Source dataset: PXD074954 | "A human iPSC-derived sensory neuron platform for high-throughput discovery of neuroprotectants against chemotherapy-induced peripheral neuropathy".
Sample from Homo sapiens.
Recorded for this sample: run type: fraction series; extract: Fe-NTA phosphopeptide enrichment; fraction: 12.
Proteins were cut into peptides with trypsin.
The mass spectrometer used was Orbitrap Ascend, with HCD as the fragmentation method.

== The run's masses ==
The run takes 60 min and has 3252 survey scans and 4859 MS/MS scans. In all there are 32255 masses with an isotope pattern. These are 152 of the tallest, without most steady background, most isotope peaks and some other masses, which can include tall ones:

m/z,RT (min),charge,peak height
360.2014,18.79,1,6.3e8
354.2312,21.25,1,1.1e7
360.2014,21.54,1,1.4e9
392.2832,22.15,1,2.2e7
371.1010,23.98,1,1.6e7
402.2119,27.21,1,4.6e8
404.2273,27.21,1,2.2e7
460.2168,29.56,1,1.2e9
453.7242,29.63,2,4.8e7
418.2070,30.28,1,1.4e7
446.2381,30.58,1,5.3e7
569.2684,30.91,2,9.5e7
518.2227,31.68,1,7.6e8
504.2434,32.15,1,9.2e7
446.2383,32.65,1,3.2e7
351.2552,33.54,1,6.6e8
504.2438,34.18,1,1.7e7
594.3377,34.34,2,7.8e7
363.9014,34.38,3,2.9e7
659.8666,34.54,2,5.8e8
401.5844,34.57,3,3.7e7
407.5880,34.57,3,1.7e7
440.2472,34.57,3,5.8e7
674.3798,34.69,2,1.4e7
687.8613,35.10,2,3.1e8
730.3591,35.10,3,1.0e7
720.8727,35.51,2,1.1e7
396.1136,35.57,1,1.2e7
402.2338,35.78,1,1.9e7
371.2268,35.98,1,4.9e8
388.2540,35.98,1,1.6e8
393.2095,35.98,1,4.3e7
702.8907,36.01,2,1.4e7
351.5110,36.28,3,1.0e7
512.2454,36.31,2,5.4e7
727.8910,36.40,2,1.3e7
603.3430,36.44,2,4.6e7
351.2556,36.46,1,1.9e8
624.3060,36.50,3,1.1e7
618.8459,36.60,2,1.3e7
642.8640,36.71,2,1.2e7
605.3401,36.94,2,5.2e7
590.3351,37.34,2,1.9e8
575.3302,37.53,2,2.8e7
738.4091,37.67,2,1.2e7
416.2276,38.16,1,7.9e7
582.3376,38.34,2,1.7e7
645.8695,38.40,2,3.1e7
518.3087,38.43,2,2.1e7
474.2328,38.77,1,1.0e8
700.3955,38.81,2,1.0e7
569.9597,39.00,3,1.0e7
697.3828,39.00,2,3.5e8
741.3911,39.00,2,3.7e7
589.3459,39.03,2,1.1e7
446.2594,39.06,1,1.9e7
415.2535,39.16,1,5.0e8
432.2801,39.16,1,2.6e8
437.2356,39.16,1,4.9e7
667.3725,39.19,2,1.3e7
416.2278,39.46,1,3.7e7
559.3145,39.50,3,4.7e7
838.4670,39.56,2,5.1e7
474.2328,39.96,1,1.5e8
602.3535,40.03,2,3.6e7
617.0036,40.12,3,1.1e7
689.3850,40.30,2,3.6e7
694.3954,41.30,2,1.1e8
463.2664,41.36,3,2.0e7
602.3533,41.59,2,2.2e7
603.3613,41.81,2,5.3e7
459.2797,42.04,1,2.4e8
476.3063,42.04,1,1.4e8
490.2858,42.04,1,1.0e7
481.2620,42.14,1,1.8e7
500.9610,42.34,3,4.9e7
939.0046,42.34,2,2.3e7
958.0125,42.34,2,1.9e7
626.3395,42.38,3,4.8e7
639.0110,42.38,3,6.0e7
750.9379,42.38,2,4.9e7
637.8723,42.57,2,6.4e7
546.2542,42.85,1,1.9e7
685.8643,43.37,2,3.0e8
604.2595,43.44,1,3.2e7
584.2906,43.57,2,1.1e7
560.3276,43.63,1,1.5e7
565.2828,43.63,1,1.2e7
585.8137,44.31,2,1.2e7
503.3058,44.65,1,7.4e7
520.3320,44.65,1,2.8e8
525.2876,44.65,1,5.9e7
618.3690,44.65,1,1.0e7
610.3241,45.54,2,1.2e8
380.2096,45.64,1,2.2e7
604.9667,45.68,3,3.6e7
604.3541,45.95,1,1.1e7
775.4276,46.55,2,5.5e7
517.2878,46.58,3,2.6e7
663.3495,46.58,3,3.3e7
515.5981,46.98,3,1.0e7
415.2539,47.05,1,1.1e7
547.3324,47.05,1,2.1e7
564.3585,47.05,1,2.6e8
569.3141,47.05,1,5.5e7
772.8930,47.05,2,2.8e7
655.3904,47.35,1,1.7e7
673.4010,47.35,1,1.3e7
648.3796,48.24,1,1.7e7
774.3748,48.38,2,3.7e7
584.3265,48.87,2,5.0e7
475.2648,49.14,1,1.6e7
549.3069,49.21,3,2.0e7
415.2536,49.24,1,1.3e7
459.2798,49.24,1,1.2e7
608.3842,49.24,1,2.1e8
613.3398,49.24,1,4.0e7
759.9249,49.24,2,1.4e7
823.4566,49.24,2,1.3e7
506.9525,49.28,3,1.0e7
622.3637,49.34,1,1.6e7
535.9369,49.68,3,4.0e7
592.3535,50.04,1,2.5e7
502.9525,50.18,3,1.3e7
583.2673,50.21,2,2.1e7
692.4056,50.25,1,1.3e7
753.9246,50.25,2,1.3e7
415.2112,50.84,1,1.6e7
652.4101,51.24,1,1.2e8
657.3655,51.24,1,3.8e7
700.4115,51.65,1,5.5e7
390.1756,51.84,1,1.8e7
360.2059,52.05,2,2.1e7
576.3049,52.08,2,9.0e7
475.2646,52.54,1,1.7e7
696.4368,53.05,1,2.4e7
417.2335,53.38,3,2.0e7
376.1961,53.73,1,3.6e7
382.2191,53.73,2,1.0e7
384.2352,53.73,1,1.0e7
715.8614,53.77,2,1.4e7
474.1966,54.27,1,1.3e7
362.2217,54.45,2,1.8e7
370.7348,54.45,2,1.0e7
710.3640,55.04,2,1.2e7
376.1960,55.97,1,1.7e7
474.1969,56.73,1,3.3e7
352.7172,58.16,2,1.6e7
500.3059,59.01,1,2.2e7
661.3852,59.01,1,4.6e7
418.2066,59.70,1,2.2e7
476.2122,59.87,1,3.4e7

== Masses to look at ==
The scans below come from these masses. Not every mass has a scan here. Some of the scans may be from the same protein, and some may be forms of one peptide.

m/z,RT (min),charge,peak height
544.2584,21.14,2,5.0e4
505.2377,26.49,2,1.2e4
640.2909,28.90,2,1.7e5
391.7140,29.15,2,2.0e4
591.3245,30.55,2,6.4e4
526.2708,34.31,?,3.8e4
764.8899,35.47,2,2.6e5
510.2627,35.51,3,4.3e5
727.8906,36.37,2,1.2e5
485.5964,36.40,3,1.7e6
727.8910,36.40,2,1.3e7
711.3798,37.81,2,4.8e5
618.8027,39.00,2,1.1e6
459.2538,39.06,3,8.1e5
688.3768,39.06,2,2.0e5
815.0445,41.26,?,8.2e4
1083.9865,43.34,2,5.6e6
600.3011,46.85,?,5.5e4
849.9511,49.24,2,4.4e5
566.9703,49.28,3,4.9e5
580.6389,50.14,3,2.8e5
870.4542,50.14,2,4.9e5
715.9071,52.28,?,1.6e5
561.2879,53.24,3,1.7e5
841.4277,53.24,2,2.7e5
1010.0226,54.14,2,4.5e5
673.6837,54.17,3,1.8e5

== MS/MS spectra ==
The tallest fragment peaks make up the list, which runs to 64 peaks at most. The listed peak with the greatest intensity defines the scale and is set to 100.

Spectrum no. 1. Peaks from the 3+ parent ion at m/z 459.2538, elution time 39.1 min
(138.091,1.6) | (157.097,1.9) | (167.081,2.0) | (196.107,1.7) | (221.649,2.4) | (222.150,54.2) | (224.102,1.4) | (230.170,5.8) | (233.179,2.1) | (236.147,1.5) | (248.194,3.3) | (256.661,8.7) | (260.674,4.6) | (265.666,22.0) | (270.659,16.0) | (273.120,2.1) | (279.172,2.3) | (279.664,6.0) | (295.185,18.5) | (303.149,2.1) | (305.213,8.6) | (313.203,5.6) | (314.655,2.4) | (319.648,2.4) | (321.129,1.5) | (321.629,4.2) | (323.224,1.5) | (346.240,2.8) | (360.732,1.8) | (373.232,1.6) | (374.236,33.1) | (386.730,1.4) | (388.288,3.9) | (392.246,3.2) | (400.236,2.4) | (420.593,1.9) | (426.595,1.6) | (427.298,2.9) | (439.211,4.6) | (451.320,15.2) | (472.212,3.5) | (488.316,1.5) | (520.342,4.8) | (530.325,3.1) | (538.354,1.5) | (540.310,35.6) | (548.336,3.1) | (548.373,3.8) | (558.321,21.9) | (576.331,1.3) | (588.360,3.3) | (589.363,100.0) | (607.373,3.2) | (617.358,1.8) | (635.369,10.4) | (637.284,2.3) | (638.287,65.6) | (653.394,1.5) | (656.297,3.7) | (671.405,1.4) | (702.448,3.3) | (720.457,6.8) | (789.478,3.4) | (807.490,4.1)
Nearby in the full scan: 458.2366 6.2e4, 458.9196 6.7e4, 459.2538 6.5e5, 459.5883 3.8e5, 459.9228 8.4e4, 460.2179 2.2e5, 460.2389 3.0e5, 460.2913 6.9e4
Ions assigned:
451.320 y1
720.457 y4
360.732 y4++
807.490 y5
472.212 b1
656.297 b3
702.448 y4-H2O
789.478 y5-H2O
558.321 b3-H3PO4
638.287 b3-H2O
426.595 parent-H3PO4+++
305.213 cleaved tag
Putative peptide: [TMTpro]-S[Phospho]PSTPAK[TMTpro]
Confidence in the match: fairly high, 95%
From: Myb-binding protein 1A (MYBBP1A, Q9BQG0)

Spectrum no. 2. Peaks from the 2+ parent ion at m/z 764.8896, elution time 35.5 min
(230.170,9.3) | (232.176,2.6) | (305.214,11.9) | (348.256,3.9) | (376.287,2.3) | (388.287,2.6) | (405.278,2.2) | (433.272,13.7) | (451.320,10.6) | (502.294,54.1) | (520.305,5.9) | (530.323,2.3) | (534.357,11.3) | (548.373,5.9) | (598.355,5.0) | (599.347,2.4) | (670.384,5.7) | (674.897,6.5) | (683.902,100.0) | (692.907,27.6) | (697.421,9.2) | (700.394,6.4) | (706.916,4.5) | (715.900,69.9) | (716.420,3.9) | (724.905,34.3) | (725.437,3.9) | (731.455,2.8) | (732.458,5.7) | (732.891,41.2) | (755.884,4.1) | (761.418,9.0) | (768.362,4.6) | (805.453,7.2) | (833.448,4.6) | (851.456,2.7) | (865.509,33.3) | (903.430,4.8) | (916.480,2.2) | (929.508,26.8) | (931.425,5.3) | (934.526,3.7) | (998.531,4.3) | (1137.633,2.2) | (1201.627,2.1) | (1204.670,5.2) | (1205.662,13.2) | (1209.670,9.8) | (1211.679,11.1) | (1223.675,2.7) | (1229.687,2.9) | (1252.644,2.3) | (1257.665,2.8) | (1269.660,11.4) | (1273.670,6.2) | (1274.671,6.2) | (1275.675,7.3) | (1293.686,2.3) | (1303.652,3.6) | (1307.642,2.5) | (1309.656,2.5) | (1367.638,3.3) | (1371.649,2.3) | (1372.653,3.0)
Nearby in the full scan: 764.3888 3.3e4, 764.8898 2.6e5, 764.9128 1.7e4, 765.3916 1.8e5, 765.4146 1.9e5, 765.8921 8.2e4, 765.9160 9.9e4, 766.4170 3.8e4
Ions assigned:
451.320 y1
598.355 y2
761.418 y3
929.508 y5
433.272 b1
768.362 b4
931.425 b5
534.357 y2-CH4SO
697.421 y3-CH4SO
865.509 y5-CH4SO
998.531 y6-H3PO4
502.294 b2-H3PO4
599.347 b3-H3PO4
670.384 b4-H3PO4
833.448 b5-H3PO4
405.278 a1
903.430 a5
715.900 parent-H3PO4++
732.891 parent-CH4SO++
755.884 parent-H2O++
305.214 cleaved tag
Putative peptide: [TMTpro]-QS[Phospho]PAYM[Oxidation]K[TMTpro]
Confidence in the match: high, 99%
From: Zinc finger protein Helios (IKZF2, Q9UKS7)

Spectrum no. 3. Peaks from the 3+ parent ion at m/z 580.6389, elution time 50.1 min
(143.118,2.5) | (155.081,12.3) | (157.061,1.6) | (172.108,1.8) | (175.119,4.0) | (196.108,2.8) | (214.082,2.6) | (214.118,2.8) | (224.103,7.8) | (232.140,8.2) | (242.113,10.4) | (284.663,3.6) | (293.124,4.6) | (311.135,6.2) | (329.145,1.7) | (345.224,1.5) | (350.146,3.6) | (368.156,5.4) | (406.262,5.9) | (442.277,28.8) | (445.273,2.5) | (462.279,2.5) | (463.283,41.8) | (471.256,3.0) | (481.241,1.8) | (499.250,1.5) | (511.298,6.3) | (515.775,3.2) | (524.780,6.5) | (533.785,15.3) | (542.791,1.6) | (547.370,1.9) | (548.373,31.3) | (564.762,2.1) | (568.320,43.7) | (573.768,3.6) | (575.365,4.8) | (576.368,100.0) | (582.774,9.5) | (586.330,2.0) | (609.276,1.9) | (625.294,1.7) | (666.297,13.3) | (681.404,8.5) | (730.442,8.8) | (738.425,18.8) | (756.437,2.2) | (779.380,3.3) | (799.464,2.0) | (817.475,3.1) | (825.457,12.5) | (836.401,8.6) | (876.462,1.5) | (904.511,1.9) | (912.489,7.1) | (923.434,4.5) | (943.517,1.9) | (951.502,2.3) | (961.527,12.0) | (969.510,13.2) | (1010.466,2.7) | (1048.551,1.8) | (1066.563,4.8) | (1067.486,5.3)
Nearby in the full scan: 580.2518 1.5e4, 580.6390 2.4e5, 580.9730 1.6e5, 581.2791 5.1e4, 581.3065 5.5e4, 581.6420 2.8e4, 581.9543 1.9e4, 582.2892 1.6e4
Ions assigned:
175.119 y1
232.140 y2
345.224 y3
442.277 y4
609.276 y5
666.297 y6
779.380 y7
836.401 y8
923.434 y9
1010.466 y10
1067.486 y11
582.774 y12++
406.262 b1
463.283 b2
576.368 b3
730.442 b5
817.475 b6
904.511 b7
961.527 b8
511.298 y5-H3PO4
568.320 y6-H3PO4
284.663 y6-H3PO4++
681.404 y7-H3PO4
738.425 y8-H3PO4
825.457 y9-H3PO4
912.489 y10-H3PO4
969.510 y11-H3PO4
1066.563 y12-H3PO4
533.785 y12-H3PO4++
573.768 y12-H2O++
445.273 b2-H2O
799.464 b6-H2O
943.517 b8-H2O
548.373 a3
155.081 int PG
224.103 int PGS-H2O
242.113 int PGS
329.145 int PGSS
499.250 int PGSSGL
Putative peptide: [TMTpro]-TGIPGSSGLGS[Phospho]PLGR
Confidence in the match: high, 99%
From: Bridge-like lipid transfer protein family member 1 (BLTP1, Q2LD37)

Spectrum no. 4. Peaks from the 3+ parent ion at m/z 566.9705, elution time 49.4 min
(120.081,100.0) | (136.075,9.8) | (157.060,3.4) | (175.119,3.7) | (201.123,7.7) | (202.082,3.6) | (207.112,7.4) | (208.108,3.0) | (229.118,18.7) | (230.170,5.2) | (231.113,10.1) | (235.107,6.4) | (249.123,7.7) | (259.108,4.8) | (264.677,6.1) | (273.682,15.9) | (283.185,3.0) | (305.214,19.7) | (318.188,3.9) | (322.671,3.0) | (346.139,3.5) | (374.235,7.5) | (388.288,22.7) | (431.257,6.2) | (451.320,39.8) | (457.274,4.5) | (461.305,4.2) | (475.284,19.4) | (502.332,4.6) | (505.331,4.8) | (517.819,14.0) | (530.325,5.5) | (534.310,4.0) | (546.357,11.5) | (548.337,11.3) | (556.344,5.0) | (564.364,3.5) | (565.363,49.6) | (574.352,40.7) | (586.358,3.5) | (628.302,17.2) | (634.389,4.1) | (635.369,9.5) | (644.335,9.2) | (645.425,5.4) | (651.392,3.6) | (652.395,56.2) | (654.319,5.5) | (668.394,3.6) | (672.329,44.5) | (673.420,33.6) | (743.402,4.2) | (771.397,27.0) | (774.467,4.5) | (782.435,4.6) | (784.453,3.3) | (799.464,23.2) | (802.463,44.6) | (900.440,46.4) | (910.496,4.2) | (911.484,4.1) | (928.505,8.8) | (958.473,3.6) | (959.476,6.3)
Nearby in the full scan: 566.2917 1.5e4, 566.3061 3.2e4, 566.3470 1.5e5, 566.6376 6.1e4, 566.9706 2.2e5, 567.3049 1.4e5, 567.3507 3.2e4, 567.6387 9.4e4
Ions assigned:
451.320 y1
565.363 y2
283.185 y2++
652.395 y3
799.464 y4
928.505 y5
672.329 b3
771.397 b4
900.440 b5
548.337 y2-NH3
634.389 y3-H2O
635.369 y3-NH3
318.188 y3-NH3++
782.435 y4-NH3
910.496 y5-H2O
911.484 y5-NH3
475.284 b2-H3PO4
574.352 b3-H3PO4
654.319 b3-H2O
673.420 b4-H3PO4
802.463 b5-H3PO4
644.335 a3
743.402 a4
534.310 parent-H3PO4+++
201.123 int TV
202.082 int SN
207.112 int FS-CO
229.118 int VE
235.107 int FS
120.081 F immonium
305.214 cleaved tag
Putative peptide: [TMTpro]-S[Phospho]TVVEFSNK[TMTpro]
Confidence in the match: fairly high, 85%
Other candidates: [TMTpro]-ST[Phospho]VVEFSNK[TMTpro] [very low, 10%]
The peaks do not settle the modification site.
From: Zinc finger protein 40 (HIVEP1, P15822)

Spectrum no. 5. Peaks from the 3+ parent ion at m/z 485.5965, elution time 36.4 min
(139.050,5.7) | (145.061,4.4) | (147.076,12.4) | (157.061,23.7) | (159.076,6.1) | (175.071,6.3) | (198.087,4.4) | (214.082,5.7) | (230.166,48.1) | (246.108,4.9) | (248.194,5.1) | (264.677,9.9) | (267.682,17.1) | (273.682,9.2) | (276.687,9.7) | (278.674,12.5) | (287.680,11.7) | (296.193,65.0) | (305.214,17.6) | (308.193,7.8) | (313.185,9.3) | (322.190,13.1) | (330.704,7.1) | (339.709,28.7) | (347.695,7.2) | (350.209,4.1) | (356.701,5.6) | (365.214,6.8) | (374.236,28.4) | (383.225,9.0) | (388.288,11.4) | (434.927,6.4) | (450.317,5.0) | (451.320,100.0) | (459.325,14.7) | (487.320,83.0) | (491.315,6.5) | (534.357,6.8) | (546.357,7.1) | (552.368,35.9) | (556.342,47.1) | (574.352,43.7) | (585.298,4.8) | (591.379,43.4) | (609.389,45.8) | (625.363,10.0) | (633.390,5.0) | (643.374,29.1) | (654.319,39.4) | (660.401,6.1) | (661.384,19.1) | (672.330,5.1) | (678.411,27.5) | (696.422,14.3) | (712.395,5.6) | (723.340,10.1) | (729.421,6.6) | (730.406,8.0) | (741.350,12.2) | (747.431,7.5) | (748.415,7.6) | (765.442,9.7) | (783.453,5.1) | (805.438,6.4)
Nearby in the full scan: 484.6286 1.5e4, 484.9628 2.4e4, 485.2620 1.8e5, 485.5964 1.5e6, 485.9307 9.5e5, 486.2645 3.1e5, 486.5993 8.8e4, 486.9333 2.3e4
Ions assigned:
451.320 y1
552.368 y2
276.687 y2++
609.389 y3
696.422 y4
783.453 y5
585.298 b2
672.330 b3
534.357 y2-H2O
267.682 y2-H2O++
591.379 y3-H2O
296.193 y3-H2O++
678.411 y4-H2O
339.709 y4-H2O++
765.442 y5-H2O
383.225 y5-H2O++
487.320 b2-H3PO4
574.352 b3-H3PO4
654.319 b3-H2O
661.384 b4-H3PO4
741.350 b4-H2O
748.415 b5-H3PO4
805.438 b6-H3PO4
145.061 int SG
147.076 int SS-CO
157.061 int SS-H2O
159.076 int GT
175.071 int SS
246.108 int SGT
305.214 cleaved tag
Putative peptide: [TMTpro]-S[Phospho]LSSSGTK[TMTpro]
Confidence in the match: high, 99%
From: Eukaryotic translation initiation factor 2-alpha kinase 3 (EIF2AK3, Q9NZJ5)

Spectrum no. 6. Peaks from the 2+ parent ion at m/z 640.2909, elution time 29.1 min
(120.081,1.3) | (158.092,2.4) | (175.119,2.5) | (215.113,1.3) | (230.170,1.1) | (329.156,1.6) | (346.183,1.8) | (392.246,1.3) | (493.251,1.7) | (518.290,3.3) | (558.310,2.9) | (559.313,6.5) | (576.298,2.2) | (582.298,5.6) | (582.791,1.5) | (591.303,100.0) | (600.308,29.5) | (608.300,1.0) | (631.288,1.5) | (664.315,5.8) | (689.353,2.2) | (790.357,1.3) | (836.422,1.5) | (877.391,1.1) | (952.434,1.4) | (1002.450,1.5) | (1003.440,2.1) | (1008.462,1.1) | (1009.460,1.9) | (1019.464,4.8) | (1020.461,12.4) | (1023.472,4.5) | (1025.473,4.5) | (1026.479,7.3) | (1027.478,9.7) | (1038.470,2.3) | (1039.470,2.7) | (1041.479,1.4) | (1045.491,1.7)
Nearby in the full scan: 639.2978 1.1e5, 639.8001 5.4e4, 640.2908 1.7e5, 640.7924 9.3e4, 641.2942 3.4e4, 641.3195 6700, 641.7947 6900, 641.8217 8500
Ions assigned:
175.119 y1
346.183 y4
493.251 y5
664.315 y7
392.246 b1
158.092 y1-NH3
215.113 y2-NH3
329.156 y4-NH3
790.357 y9-H3PO4
518.290 b3-H3PO4
689.353 b5-H3PO4
836.422 b6-H3PO4
591.303 parent-H3PO4++
631.288 parent-H2O++
120.081 F immonium
Putative peptide: [TMTpro]-SGS[Phospho]GNFGGGR
Confidence in the match: high, 98%
From: Heterogeneous nuclear ribonucleoprotein A1 (HNRNPA1, P09651) (or a close relative)

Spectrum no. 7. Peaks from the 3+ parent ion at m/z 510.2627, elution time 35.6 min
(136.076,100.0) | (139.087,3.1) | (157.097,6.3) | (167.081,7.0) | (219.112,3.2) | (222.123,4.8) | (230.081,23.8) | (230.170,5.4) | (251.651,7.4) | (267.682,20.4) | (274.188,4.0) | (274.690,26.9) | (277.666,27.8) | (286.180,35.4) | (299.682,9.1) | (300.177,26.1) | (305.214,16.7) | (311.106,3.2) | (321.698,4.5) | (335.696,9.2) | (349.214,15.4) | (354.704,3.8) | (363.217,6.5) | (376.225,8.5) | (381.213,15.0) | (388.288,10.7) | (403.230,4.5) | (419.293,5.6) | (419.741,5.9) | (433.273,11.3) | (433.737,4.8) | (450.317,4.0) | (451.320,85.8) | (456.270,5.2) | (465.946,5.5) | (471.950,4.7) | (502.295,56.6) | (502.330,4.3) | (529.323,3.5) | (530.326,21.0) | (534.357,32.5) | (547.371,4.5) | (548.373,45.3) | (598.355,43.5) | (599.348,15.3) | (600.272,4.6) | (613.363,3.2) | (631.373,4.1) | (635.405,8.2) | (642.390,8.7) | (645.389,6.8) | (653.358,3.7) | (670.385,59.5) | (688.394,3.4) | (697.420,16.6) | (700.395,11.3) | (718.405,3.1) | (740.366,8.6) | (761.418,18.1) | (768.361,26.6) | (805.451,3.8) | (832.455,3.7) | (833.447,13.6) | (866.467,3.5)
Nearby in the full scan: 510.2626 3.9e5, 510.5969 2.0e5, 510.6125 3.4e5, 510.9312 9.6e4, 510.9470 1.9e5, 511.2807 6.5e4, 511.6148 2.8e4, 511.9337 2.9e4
The same neutral mass as scan 2, in a different charge state and at about the same time. The peaks in common include scan 2's b1, b4, y1, y2 and y3.
Ions assigned:
451.320 y1
598.355 y2
299.682 y2++
761.418 y3
381.213 y3++
832.455 y4
433.273 b1
600.272 b2
768.361 b4
534.357 y2-CH4SO
267.682 y2-CH4SO++
697.420 y3-CH4SO
349.214 y3-CH4SO++
502.295 b2-H3PO4
599.348 b3-H3PO4
670.385 b4-H3PO4
833.447 b5-H3PO4
740.366 a4
311.106 int YM[Oxidation]
136.076 Y immonium
305.214 cleaved tag
Putative peptide: [TMTpro]-QS[Phospho]PAYM[Oxidation]K[TMTpro]
Confidence in the match: high, 99%
From: Zinc finger protein Helios (IKZF2, Q9UKS7)

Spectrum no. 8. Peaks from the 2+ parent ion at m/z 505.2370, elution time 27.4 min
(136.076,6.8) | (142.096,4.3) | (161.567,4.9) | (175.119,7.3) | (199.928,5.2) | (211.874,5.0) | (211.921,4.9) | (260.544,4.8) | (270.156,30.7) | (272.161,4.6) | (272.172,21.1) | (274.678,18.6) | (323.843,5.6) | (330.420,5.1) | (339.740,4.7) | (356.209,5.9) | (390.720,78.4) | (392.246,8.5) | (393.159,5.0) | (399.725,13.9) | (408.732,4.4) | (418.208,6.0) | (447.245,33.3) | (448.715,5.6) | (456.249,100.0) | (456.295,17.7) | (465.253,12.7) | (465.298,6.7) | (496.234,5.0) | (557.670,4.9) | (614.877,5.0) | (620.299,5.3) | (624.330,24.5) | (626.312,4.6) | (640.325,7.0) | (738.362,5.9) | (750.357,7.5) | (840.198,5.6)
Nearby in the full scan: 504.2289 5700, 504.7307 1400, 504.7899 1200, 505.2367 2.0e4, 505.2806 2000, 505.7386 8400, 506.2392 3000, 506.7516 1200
Ions assigned: nothing assigned
Putative peptide: unassigned

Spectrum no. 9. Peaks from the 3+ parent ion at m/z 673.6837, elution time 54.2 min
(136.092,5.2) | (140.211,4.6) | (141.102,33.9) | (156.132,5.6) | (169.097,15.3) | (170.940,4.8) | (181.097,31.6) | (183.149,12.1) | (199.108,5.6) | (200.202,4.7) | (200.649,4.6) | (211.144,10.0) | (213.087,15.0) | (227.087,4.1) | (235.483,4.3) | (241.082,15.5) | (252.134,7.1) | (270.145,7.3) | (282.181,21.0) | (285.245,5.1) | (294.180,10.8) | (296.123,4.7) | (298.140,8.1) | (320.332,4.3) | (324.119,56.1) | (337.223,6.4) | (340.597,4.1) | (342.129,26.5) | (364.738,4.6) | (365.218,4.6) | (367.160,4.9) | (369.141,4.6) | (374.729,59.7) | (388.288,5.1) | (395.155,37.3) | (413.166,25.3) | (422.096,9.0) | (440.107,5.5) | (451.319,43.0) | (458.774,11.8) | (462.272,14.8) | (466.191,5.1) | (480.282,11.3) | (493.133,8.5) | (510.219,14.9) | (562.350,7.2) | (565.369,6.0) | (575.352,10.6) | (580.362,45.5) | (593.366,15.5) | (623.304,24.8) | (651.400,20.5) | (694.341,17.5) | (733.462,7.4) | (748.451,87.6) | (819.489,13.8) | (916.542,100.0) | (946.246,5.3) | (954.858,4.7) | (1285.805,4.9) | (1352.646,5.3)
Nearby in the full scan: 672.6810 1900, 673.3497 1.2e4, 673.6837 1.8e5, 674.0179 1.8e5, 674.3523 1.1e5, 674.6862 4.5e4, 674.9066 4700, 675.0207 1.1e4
Ions assigned:
451.319 y1
580.362 y2
651.400 y3
748.451 y4
374.729 y4++
819.489 y5
916.542 y6
458.774 y6++
440.107 b3
562.350 y2-H2O
241.082 b2-H3PO4
342.129 b3-H3PO4
422.096 b3-H2O
413.166 b4-H3PO4
493.133 b4-H2O
510.219 b5-H3PO4
623.304 b6-H3PO4
694.341 b7-H3PO4
141.102 int AP-CO
169.097 int AP
181.097 int PT-H2O
183.149 int PL-CO
199.108 int PT
211.144 int PL
252.134 int TAP-H2O
270.145 int TAP
282.181 int APL
298.140 int PAE
480.282 int PLAPT
593.366 int PLAPTI
Putative peptide: [Acetyl]-S[Phospho]ETAPLAPTIPAPAEK[TMTpro]
Confidence in the match: fairly high, 95%
From: Histone H1.3 (H1-3, P16402)

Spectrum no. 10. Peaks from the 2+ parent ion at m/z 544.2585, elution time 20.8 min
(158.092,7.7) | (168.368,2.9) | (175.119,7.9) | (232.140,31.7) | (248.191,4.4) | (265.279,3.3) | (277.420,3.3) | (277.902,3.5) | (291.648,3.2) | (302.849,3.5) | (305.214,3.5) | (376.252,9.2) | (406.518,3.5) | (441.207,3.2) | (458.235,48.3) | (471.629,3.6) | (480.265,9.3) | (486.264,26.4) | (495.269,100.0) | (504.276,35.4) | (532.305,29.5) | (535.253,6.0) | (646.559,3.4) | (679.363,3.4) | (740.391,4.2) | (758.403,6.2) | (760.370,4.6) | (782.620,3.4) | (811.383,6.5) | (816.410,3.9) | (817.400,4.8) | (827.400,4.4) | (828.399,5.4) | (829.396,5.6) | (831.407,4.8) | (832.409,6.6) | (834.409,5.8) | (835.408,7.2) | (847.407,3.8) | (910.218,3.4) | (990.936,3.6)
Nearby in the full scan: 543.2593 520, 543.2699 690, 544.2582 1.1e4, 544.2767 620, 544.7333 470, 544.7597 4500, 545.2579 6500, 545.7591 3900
Ions assigned:
175.119 y1
232.140 y2
458.235 y4
376.252 b1
158.092 y1-NH3
441.207 y4-NH3
532.305 b3-H3PO4
758.403 b5-H3PO4
495.269 parent-H3PO4++
535.253 parent-H2O++
305.214 cleaved tag
Putative peptide: [TMTpro]-ASS[Phospho]PEGR
Confidence in the match: fairly high, 90%
Other candidates: [TMTpro]-AS[Phospho]SPEGR [very low, 5%]
The peaks do not settle the modification site.
From: Pleckstrin homology domain-containing family A member 4 (PLEKHA4, Q9H4M7)

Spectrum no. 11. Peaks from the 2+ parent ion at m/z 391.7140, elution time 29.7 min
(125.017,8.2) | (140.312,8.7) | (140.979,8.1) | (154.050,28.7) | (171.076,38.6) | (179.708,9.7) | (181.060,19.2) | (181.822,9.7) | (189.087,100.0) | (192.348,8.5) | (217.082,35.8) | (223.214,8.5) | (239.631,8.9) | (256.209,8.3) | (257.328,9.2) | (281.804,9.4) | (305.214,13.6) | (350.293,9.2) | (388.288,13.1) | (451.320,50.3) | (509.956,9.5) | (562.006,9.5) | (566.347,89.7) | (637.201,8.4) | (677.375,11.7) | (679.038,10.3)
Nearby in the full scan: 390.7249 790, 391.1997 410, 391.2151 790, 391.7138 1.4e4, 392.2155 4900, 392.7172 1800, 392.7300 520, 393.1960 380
Ions assigned: nothing assigned
Putative peptide: unassigned

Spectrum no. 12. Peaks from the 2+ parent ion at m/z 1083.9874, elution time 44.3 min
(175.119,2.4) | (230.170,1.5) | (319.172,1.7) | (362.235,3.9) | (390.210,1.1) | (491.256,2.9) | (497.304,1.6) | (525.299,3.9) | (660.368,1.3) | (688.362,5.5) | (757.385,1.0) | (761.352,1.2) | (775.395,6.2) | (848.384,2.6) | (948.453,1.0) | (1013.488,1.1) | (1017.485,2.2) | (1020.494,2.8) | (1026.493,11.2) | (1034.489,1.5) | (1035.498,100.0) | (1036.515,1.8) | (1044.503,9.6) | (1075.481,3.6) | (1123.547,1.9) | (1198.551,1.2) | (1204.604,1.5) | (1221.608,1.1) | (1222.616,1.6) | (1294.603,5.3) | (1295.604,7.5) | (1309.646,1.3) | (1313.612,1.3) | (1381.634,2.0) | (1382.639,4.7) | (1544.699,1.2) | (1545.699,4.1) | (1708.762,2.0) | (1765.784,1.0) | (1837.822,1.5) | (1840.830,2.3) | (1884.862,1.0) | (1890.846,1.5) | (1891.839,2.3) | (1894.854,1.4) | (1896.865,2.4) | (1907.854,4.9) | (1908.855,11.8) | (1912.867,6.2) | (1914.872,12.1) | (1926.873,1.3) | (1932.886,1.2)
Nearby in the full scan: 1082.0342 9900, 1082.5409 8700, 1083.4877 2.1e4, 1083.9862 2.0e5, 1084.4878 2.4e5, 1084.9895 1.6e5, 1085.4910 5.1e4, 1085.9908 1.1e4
Ions assigned:
175.119 y1
319.172 y3
390.210 y4
491.256 y5
362.235 b1
525.299 b2
688.362 b3
775.395 b4
1221.608 b8
761.352 y9-H3PO4
848.384 y10-H3PO4
1034.489 y12-H3PO4
1294.603 y14-H3PO4
1381.634 y15-H3PO4
1544.699 y16-H3PO4
757.385 b4-H2O
497.304 a2
660.368 a3
1075.481 parent-NH3++
1295.604 y14-H3PO4 iso1
Putative peptide: [TMTpro]-GYYSPYSVSGS[Phospho]GSTAGSR
Confidence in the match: low, 45%
Other candidates: [TMTpro]-GYYSPYSVSGSGS[Phospho]TAGSR [low, 40%]; [TMTpro]-GYYSPYSVS[Phospho]GSGSTAGSR [very low, 15%]
The peaks do not settle the modification site.
From: Plectin (PLEC, Q15149)

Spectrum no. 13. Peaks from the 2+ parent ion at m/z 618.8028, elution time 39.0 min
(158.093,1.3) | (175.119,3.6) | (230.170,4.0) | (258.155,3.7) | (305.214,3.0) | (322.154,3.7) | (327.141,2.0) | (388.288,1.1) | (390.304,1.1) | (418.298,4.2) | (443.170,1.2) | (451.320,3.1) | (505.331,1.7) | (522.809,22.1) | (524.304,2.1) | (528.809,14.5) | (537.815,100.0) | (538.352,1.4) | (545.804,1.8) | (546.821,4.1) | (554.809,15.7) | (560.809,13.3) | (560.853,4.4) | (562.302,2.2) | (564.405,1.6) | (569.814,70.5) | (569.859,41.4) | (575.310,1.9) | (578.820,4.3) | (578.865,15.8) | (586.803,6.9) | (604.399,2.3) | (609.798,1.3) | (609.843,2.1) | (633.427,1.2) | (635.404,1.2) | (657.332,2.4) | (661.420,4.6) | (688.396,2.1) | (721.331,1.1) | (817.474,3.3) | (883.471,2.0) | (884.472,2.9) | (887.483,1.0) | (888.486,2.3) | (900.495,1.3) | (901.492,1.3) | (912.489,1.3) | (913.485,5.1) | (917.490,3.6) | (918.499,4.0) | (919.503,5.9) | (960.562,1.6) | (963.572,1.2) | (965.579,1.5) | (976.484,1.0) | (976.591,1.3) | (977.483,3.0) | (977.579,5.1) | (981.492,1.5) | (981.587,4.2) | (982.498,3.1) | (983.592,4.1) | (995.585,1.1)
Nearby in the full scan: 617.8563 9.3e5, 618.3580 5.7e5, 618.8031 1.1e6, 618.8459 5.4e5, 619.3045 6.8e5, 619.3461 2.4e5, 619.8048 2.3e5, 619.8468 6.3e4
Ions assigned:
175.119 y1
322.154 y2
418.298 b1
505.331 b2
604.399 b3
661.420 b4
158.093 y1-NH3
258.155 y2-CH4SO
721.331 y7-H3PO4
817.474 b6-H3PO4
390.304 a1
633.427 a4
569.814 parent-H3PO4++
586.803 parent-CH4SO++
609.798 parent-H2O++
305.214 cleaved tag
Putative peptide: [TMTpro]-LSVGSS[Phospho]M[Oxidation]R
Confidence in the match: low, 55%
Other candidates: [TMTpro]-LSVGS[Phospho]SM[Oxidation]R [low, 45%]
The peaks do not settle the modification site.
From: Large neutral amino acids transporter small subunit 4 (SLC43A2, Q8N370)

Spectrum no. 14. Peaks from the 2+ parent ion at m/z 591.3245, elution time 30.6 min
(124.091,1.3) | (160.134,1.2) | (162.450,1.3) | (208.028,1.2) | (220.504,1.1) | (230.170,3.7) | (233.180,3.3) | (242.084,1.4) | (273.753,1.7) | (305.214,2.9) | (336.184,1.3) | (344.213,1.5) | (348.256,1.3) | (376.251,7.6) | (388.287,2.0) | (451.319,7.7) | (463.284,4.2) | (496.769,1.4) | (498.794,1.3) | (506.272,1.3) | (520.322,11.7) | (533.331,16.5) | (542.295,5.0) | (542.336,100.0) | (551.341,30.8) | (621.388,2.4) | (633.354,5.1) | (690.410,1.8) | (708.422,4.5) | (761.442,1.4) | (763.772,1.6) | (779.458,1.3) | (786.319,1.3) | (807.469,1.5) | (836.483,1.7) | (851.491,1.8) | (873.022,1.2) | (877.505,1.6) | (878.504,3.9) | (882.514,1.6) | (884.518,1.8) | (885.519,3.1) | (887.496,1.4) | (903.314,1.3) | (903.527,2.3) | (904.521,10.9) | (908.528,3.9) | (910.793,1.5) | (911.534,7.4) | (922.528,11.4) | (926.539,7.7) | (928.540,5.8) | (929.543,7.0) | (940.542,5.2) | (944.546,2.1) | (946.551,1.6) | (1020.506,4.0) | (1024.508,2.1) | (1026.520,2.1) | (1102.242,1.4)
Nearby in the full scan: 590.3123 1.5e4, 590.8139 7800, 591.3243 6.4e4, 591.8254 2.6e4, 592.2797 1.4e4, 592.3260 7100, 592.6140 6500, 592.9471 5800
Ions assigned: nothing assigned
Putative peptide: unassigned

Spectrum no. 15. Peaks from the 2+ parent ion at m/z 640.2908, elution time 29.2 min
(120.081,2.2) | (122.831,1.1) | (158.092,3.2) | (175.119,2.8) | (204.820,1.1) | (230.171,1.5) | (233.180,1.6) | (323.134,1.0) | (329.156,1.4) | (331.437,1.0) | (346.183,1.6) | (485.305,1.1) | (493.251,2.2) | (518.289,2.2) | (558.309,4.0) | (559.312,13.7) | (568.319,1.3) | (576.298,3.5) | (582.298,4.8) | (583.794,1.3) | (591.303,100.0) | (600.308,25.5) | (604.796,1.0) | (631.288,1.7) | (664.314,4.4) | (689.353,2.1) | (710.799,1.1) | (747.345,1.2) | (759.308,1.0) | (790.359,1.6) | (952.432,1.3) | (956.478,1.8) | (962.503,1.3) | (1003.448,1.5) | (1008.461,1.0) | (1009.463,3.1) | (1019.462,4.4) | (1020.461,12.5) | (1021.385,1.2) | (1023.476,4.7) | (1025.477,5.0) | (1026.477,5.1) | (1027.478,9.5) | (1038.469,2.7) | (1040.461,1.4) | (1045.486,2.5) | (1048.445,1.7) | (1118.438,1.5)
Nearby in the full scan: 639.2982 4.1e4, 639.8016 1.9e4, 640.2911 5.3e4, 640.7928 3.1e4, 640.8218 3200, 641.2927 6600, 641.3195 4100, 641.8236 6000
Same precursor as scan 6 and at about the same time. Shared peaks include that scan's y1, y4, y5 and y7.
Ions assigned:
175.119 y1
346.183 y4
493.251 y5
664.314 y7
1048.445 b8
158.092 y1-NH3
329.156 y4-NH3
790.359 y9-H3PO4
518.289 b3-H3PO4
689.353 b5-H3PO4
591.303 parent-H3PO4++
631.288 parent-H2O++
120.081 F immonium
Putative peptide: [TMTpro]-SGS[Phospho]GNFGGGR
Confidence in the match: medium, 65%
Other candidates: [TMTpro]-S[Phospho]GSGNFGGGR [very low, 30%]
The peaks do not settle the modification site.
From: Heterogeneous nuclear ribonucleoprotein A1 (HNRNPA1, P09651) (or a close relative)

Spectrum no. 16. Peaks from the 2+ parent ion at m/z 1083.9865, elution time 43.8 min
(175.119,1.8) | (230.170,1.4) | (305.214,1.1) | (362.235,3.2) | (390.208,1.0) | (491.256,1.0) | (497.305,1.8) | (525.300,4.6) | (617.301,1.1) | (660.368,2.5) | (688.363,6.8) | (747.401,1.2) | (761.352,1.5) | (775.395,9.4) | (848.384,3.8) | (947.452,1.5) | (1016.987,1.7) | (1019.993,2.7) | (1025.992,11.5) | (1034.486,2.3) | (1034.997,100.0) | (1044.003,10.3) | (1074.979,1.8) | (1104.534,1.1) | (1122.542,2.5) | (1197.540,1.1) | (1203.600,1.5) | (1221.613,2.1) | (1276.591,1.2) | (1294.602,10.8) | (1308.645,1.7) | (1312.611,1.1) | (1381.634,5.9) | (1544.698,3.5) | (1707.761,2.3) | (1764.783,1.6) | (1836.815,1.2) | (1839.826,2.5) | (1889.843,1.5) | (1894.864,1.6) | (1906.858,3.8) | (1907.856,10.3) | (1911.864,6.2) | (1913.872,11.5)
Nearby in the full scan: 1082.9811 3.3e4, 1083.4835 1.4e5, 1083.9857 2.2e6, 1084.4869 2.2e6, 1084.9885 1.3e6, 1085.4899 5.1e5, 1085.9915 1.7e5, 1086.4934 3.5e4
Ions assigned:
175.119 y1
390.208 y4
491.256 y5
362.235 b1
525.300 b2
688.363 b3
775.395 b4
1122.542 b7
1221.613 b8
1308.645 b9
617.301 y7-H3PO4
761.352 y9-H3PO4
848.384 y10-H3PO4
947.452 y11-H3PO4
1034.486 y12-H3PO4
1197.540 y13-H3PO4
1294.602 y14-H3PO4
1381.634 y15-H3PO4
1544.698 y16-H3PO4
1707.761 y17-H3PO4
1104.534 b7-H2O
1203.600 b8-H2O
1894.864 b17-H3PO4
497.305 a2
660.368 a3
747.401 a4
1034.997 parent-H3PO4++
1074.979 parent-H2O++
305.214 cleaved tag
Putative peptide: [TMTpro]-GYYSPYSVSGSGS[Phospho]TAGSR
Confidence in the match: medium, 75%
Other candidates: [TMTpro]-GYYSPYSVSGS[Phospho]GSTAGSR [very low, 20%]
The peaks do not settle the modification site.
From: Plectin (PLEC, Q15149)

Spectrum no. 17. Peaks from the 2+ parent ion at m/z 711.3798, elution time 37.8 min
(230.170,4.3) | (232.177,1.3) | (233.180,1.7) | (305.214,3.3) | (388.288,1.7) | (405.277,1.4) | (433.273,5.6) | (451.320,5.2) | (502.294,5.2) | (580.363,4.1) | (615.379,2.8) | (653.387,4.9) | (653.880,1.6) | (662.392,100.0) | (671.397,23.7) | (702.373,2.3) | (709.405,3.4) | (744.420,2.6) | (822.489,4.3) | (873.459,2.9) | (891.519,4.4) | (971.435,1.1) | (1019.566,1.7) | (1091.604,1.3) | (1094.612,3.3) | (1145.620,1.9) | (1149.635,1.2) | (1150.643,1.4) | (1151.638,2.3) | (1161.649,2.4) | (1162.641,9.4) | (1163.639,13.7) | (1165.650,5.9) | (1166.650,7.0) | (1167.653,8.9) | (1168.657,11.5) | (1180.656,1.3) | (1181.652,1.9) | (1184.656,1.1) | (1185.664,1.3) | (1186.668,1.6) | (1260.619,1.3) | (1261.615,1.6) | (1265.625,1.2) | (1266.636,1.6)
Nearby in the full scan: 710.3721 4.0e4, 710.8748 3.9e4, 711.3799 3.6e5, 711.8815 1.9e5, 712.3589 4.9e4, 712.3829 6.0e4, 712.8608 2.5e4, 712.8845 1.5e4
Ions assigned:
451.320 y1
580.363 y2
709.405 y3
822.489 y4
971.435 b6
502.294 b3-H3PO4
615.379 b4-H3PO4
744.420 b5-H3PO4
873.459 b6-H3PO4
662.392 parent-H3PO4++
702.373 parent-H2O++
305.214 cleaved tag
Putative peptide: [TMTpro]-GS[Phospho]ALEEK[TMTpro]
Confidence in the match: medium, 65%
Other candidates: [TMTpro]-GAS[Phospho]LEEK[TMTpro] [very low, 10%]; another sequence or form [very low, 25%]
The order of two neighbouring residues is in doubt.
From: Tumor necrosis factor ligand superfamily member 13B (TNFSF13B, Q9Y275), if the peptide is right

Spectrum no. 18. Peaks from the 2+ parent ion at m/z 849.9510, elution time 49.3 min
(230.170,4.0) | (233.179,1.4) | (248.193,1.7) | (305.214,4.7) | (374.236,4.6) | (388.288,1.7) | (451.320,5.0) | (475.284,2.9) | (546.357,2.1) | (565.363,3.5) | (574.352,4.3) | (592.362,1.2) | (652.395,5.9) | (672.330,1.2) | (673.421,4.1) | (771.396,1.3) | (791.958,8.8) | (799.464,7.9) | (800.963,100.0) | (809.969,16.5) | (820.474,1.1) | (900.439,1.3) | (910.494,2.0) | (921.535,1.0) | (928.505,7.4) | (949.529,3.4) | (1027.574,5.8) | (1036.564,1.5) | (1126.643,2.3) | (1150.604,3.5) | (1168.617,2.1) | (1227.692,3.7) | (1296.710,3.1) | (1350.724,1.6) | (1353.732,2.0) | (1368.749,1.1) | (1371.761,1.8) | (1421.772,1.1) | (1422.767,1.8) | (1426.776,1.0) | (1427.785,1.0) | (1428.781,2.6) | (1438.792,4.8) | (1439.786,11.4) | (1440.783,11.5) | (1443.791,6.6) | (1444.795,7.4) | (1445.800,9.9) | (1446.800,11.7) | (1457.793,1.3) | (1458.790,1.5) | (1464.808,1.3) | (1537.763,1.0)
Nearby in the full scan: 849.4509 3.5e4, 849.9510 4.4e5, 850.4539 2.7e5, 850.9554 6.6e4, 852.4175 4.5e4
Same neutral mass as scan 4, in a different charge state and at about the same time. Shared peaks include scan 4's b3, b4, b5, y1, y2, y3, y4 and y5.
Ions assigned:
451.320 y1
565.363 y2
652.395 y3
799.464 y4
928.505 y5
1027.574 y6
1126.643 y7
1227.692 y8
672.330 b3
771.396 b4
900.439 b5
910.494 y5-H2O
475.284 b2-H3PO4
574.352 b3-H3PO4
673.421 b4-H3PO4
949.529 b6-H3PO4
1036.564 b7-H3PO4
1150.604 b8-H3PO4
800.963 parent-H3PO4++
305.214 cleaved tag
Putative peptide: [TMTpro]-S[Phospho]TVVEFSNK[TMTpro]
Confidence in the match: high, 98%
From: Zinc finger protein 40 (HIVEP1, P15822)

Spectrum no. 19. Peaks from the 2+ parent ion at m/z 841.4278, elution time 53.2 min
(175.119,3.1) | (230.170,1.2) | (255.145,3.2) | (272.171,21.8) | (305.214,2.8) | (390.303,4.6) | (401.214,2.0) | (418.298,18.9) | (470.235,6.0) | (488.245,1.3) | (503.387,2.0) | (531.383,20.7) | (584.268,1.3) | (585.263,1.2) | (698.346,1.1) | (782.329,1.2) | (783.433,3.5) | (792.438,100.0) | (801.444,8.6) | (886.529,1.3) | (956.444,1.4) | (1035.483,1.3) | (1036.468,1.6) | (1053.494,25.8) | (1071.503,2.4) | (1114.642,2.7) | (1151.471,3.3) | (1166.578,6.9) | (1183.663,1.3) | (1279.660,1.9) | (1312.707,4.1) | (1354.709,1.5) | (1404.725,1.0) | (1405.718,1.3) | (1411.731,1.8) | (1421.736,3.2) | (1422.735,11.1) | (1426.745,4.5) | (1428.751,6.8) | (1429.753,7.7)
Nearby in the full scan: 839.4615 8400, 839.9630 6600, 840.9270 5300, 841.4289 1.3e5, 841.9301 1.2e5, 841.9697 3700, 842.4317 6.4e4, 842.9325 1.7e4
Ions assigned:
175.119 y1
272.171 y2
401.214 y3
1151.471 y10
418.298 b1
531.383 b2
886.529 b6
1114.642 b8
255.145 y2-NH3
470.235 y4-H3PO4
585.263 y5-H3PO4
698.346 y6-H3PO4
956.444 y9-H3PO4
1053.494 y10-H3PO4
1166.578 y11-H3PO4
1183.663 b9-H3PO4
1312.707 b10-H3PO4
390.303 a1
503.387 a2
792.438 parent-H3PO4++
584.268 int PGSNLD
305.214 cleaved tag
Putative peptide: [TMTpro]-LIPGSNLDS[Phospho]EPR
Confidence in the match: high, 99%
From: Protein GOLM2 (GOLM2, Q6P4E1)

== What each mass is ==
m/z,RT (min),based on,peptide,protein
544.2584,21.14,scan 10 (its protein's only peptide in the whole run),[TMTpro]-ASS[Phospho]PEGR (site uncertain),PLEKHA4 (rests on one peptide)
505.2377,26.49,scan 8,unknown,-
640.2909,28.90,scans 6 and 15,[TMTpro]-SGS[Phospho]GNFGGGR,HNRNPA1 (or a close relative)
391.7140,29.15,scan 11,unknown,-
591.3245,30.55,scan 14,unknown,-
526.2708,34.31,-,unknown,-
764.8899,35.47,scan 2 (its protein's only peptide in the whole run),[TMTpro]-QS[Phospho]PAYM[Oxidation]K[TMTpro],IKZF2 (rests on one peptide)
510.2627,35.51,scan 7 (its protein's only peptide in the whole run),[TMTpro]-QS[Phospho]PAYM[Oxidation]K[TMTpro],IKZF2 (rests on one peptide)
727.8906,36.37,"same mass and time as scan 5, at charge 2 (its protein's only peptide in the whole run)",[TMTpro]-S[Phospho]LSSSGTK[TMTpro],EIF2AK3 (rests on one peptide)
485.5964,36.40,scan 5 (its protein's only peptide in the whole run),[TMTpro]-S[Phospho]LSSSGTK[TMTpro],EIF2AK3 (rests on one peptide)
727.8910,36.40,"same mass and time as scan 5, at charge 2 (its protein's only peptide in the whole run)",[TMTpro]-S[Phospho]LSSSGTK[TMTpro],EIF2AK3 (rests on one peptide)
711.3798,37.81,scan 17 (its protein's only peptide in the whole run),[TMTpro]-GS[Phospho]ALEEK[TMTpro] (uncertain),"TNFSF13B, if the peptide is right (rests on one peptide)"
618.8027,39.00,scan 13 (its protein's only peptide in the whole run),[TMTpro]-LSVGSS[Phospho]M[Oxidation]R (site uncertain),SLC43A2 (rests on one peptide)
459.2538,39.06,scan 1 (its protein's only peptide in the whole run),[TMTpro]-S[Phospho]PSTPAK[TMTpro],MYBBP1A (rests on one peptide)
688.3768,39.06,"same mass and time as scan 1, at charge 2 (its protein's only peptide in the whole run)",[TMTpro]-S[Phospho]PSTPAK[TMTpro],MYBBP1A (rests on one peptide)
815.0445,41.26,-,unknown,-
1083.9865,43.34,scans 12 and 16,[TMTpro]-GYYSPYSVSGSGS[Phospho]TAGSR (site uncertain),PLEC
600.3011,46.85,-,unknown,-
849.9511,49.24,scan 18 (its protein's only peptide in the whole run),[TMTpro]-S[Phospho]TVVEFSNK[TMTpro],HIVEP1 (rests on one peptide)
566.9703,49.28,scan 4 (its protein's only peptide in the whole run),[TMTpro]-S[Phospho]TVVEFSNK[TMTpro] (site uncertain),HIVEP1 (rests on one peptide)
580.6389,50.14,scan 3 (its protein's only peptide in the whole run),[TMTpro]-TGIPGSSGLGS[Phospho]PLGR,BLTP1 (rests on one peptide)
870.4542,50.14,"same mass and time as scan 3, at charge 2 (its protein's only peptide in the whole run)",[TMTpro]-TGIPGSSGLGS[Phospho]PLGR,BLTP1 (rests on one peptide)
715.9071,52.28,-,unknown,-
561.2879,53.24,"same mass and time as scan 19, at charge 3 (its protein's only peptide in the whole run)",[TMTpro]-LIPGSNLDS[Phospho]EPR,GOLM2 (rests on one peptide)
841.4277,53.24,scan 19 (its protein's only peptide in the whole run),[TMTpro]-LIPGSNLDS[Phospho]EPR,GOLM2 (rests on one peptide)
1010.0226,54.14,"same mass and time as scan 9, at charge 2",[Acetyl]-S[Phospho]ETAPLAPTIPAPAEK[TMTpro],H1-3
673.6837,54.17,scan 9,[Acetyl]-S[Phospho]ETAPLAPTIPAPAEK[TMTpro],H1-3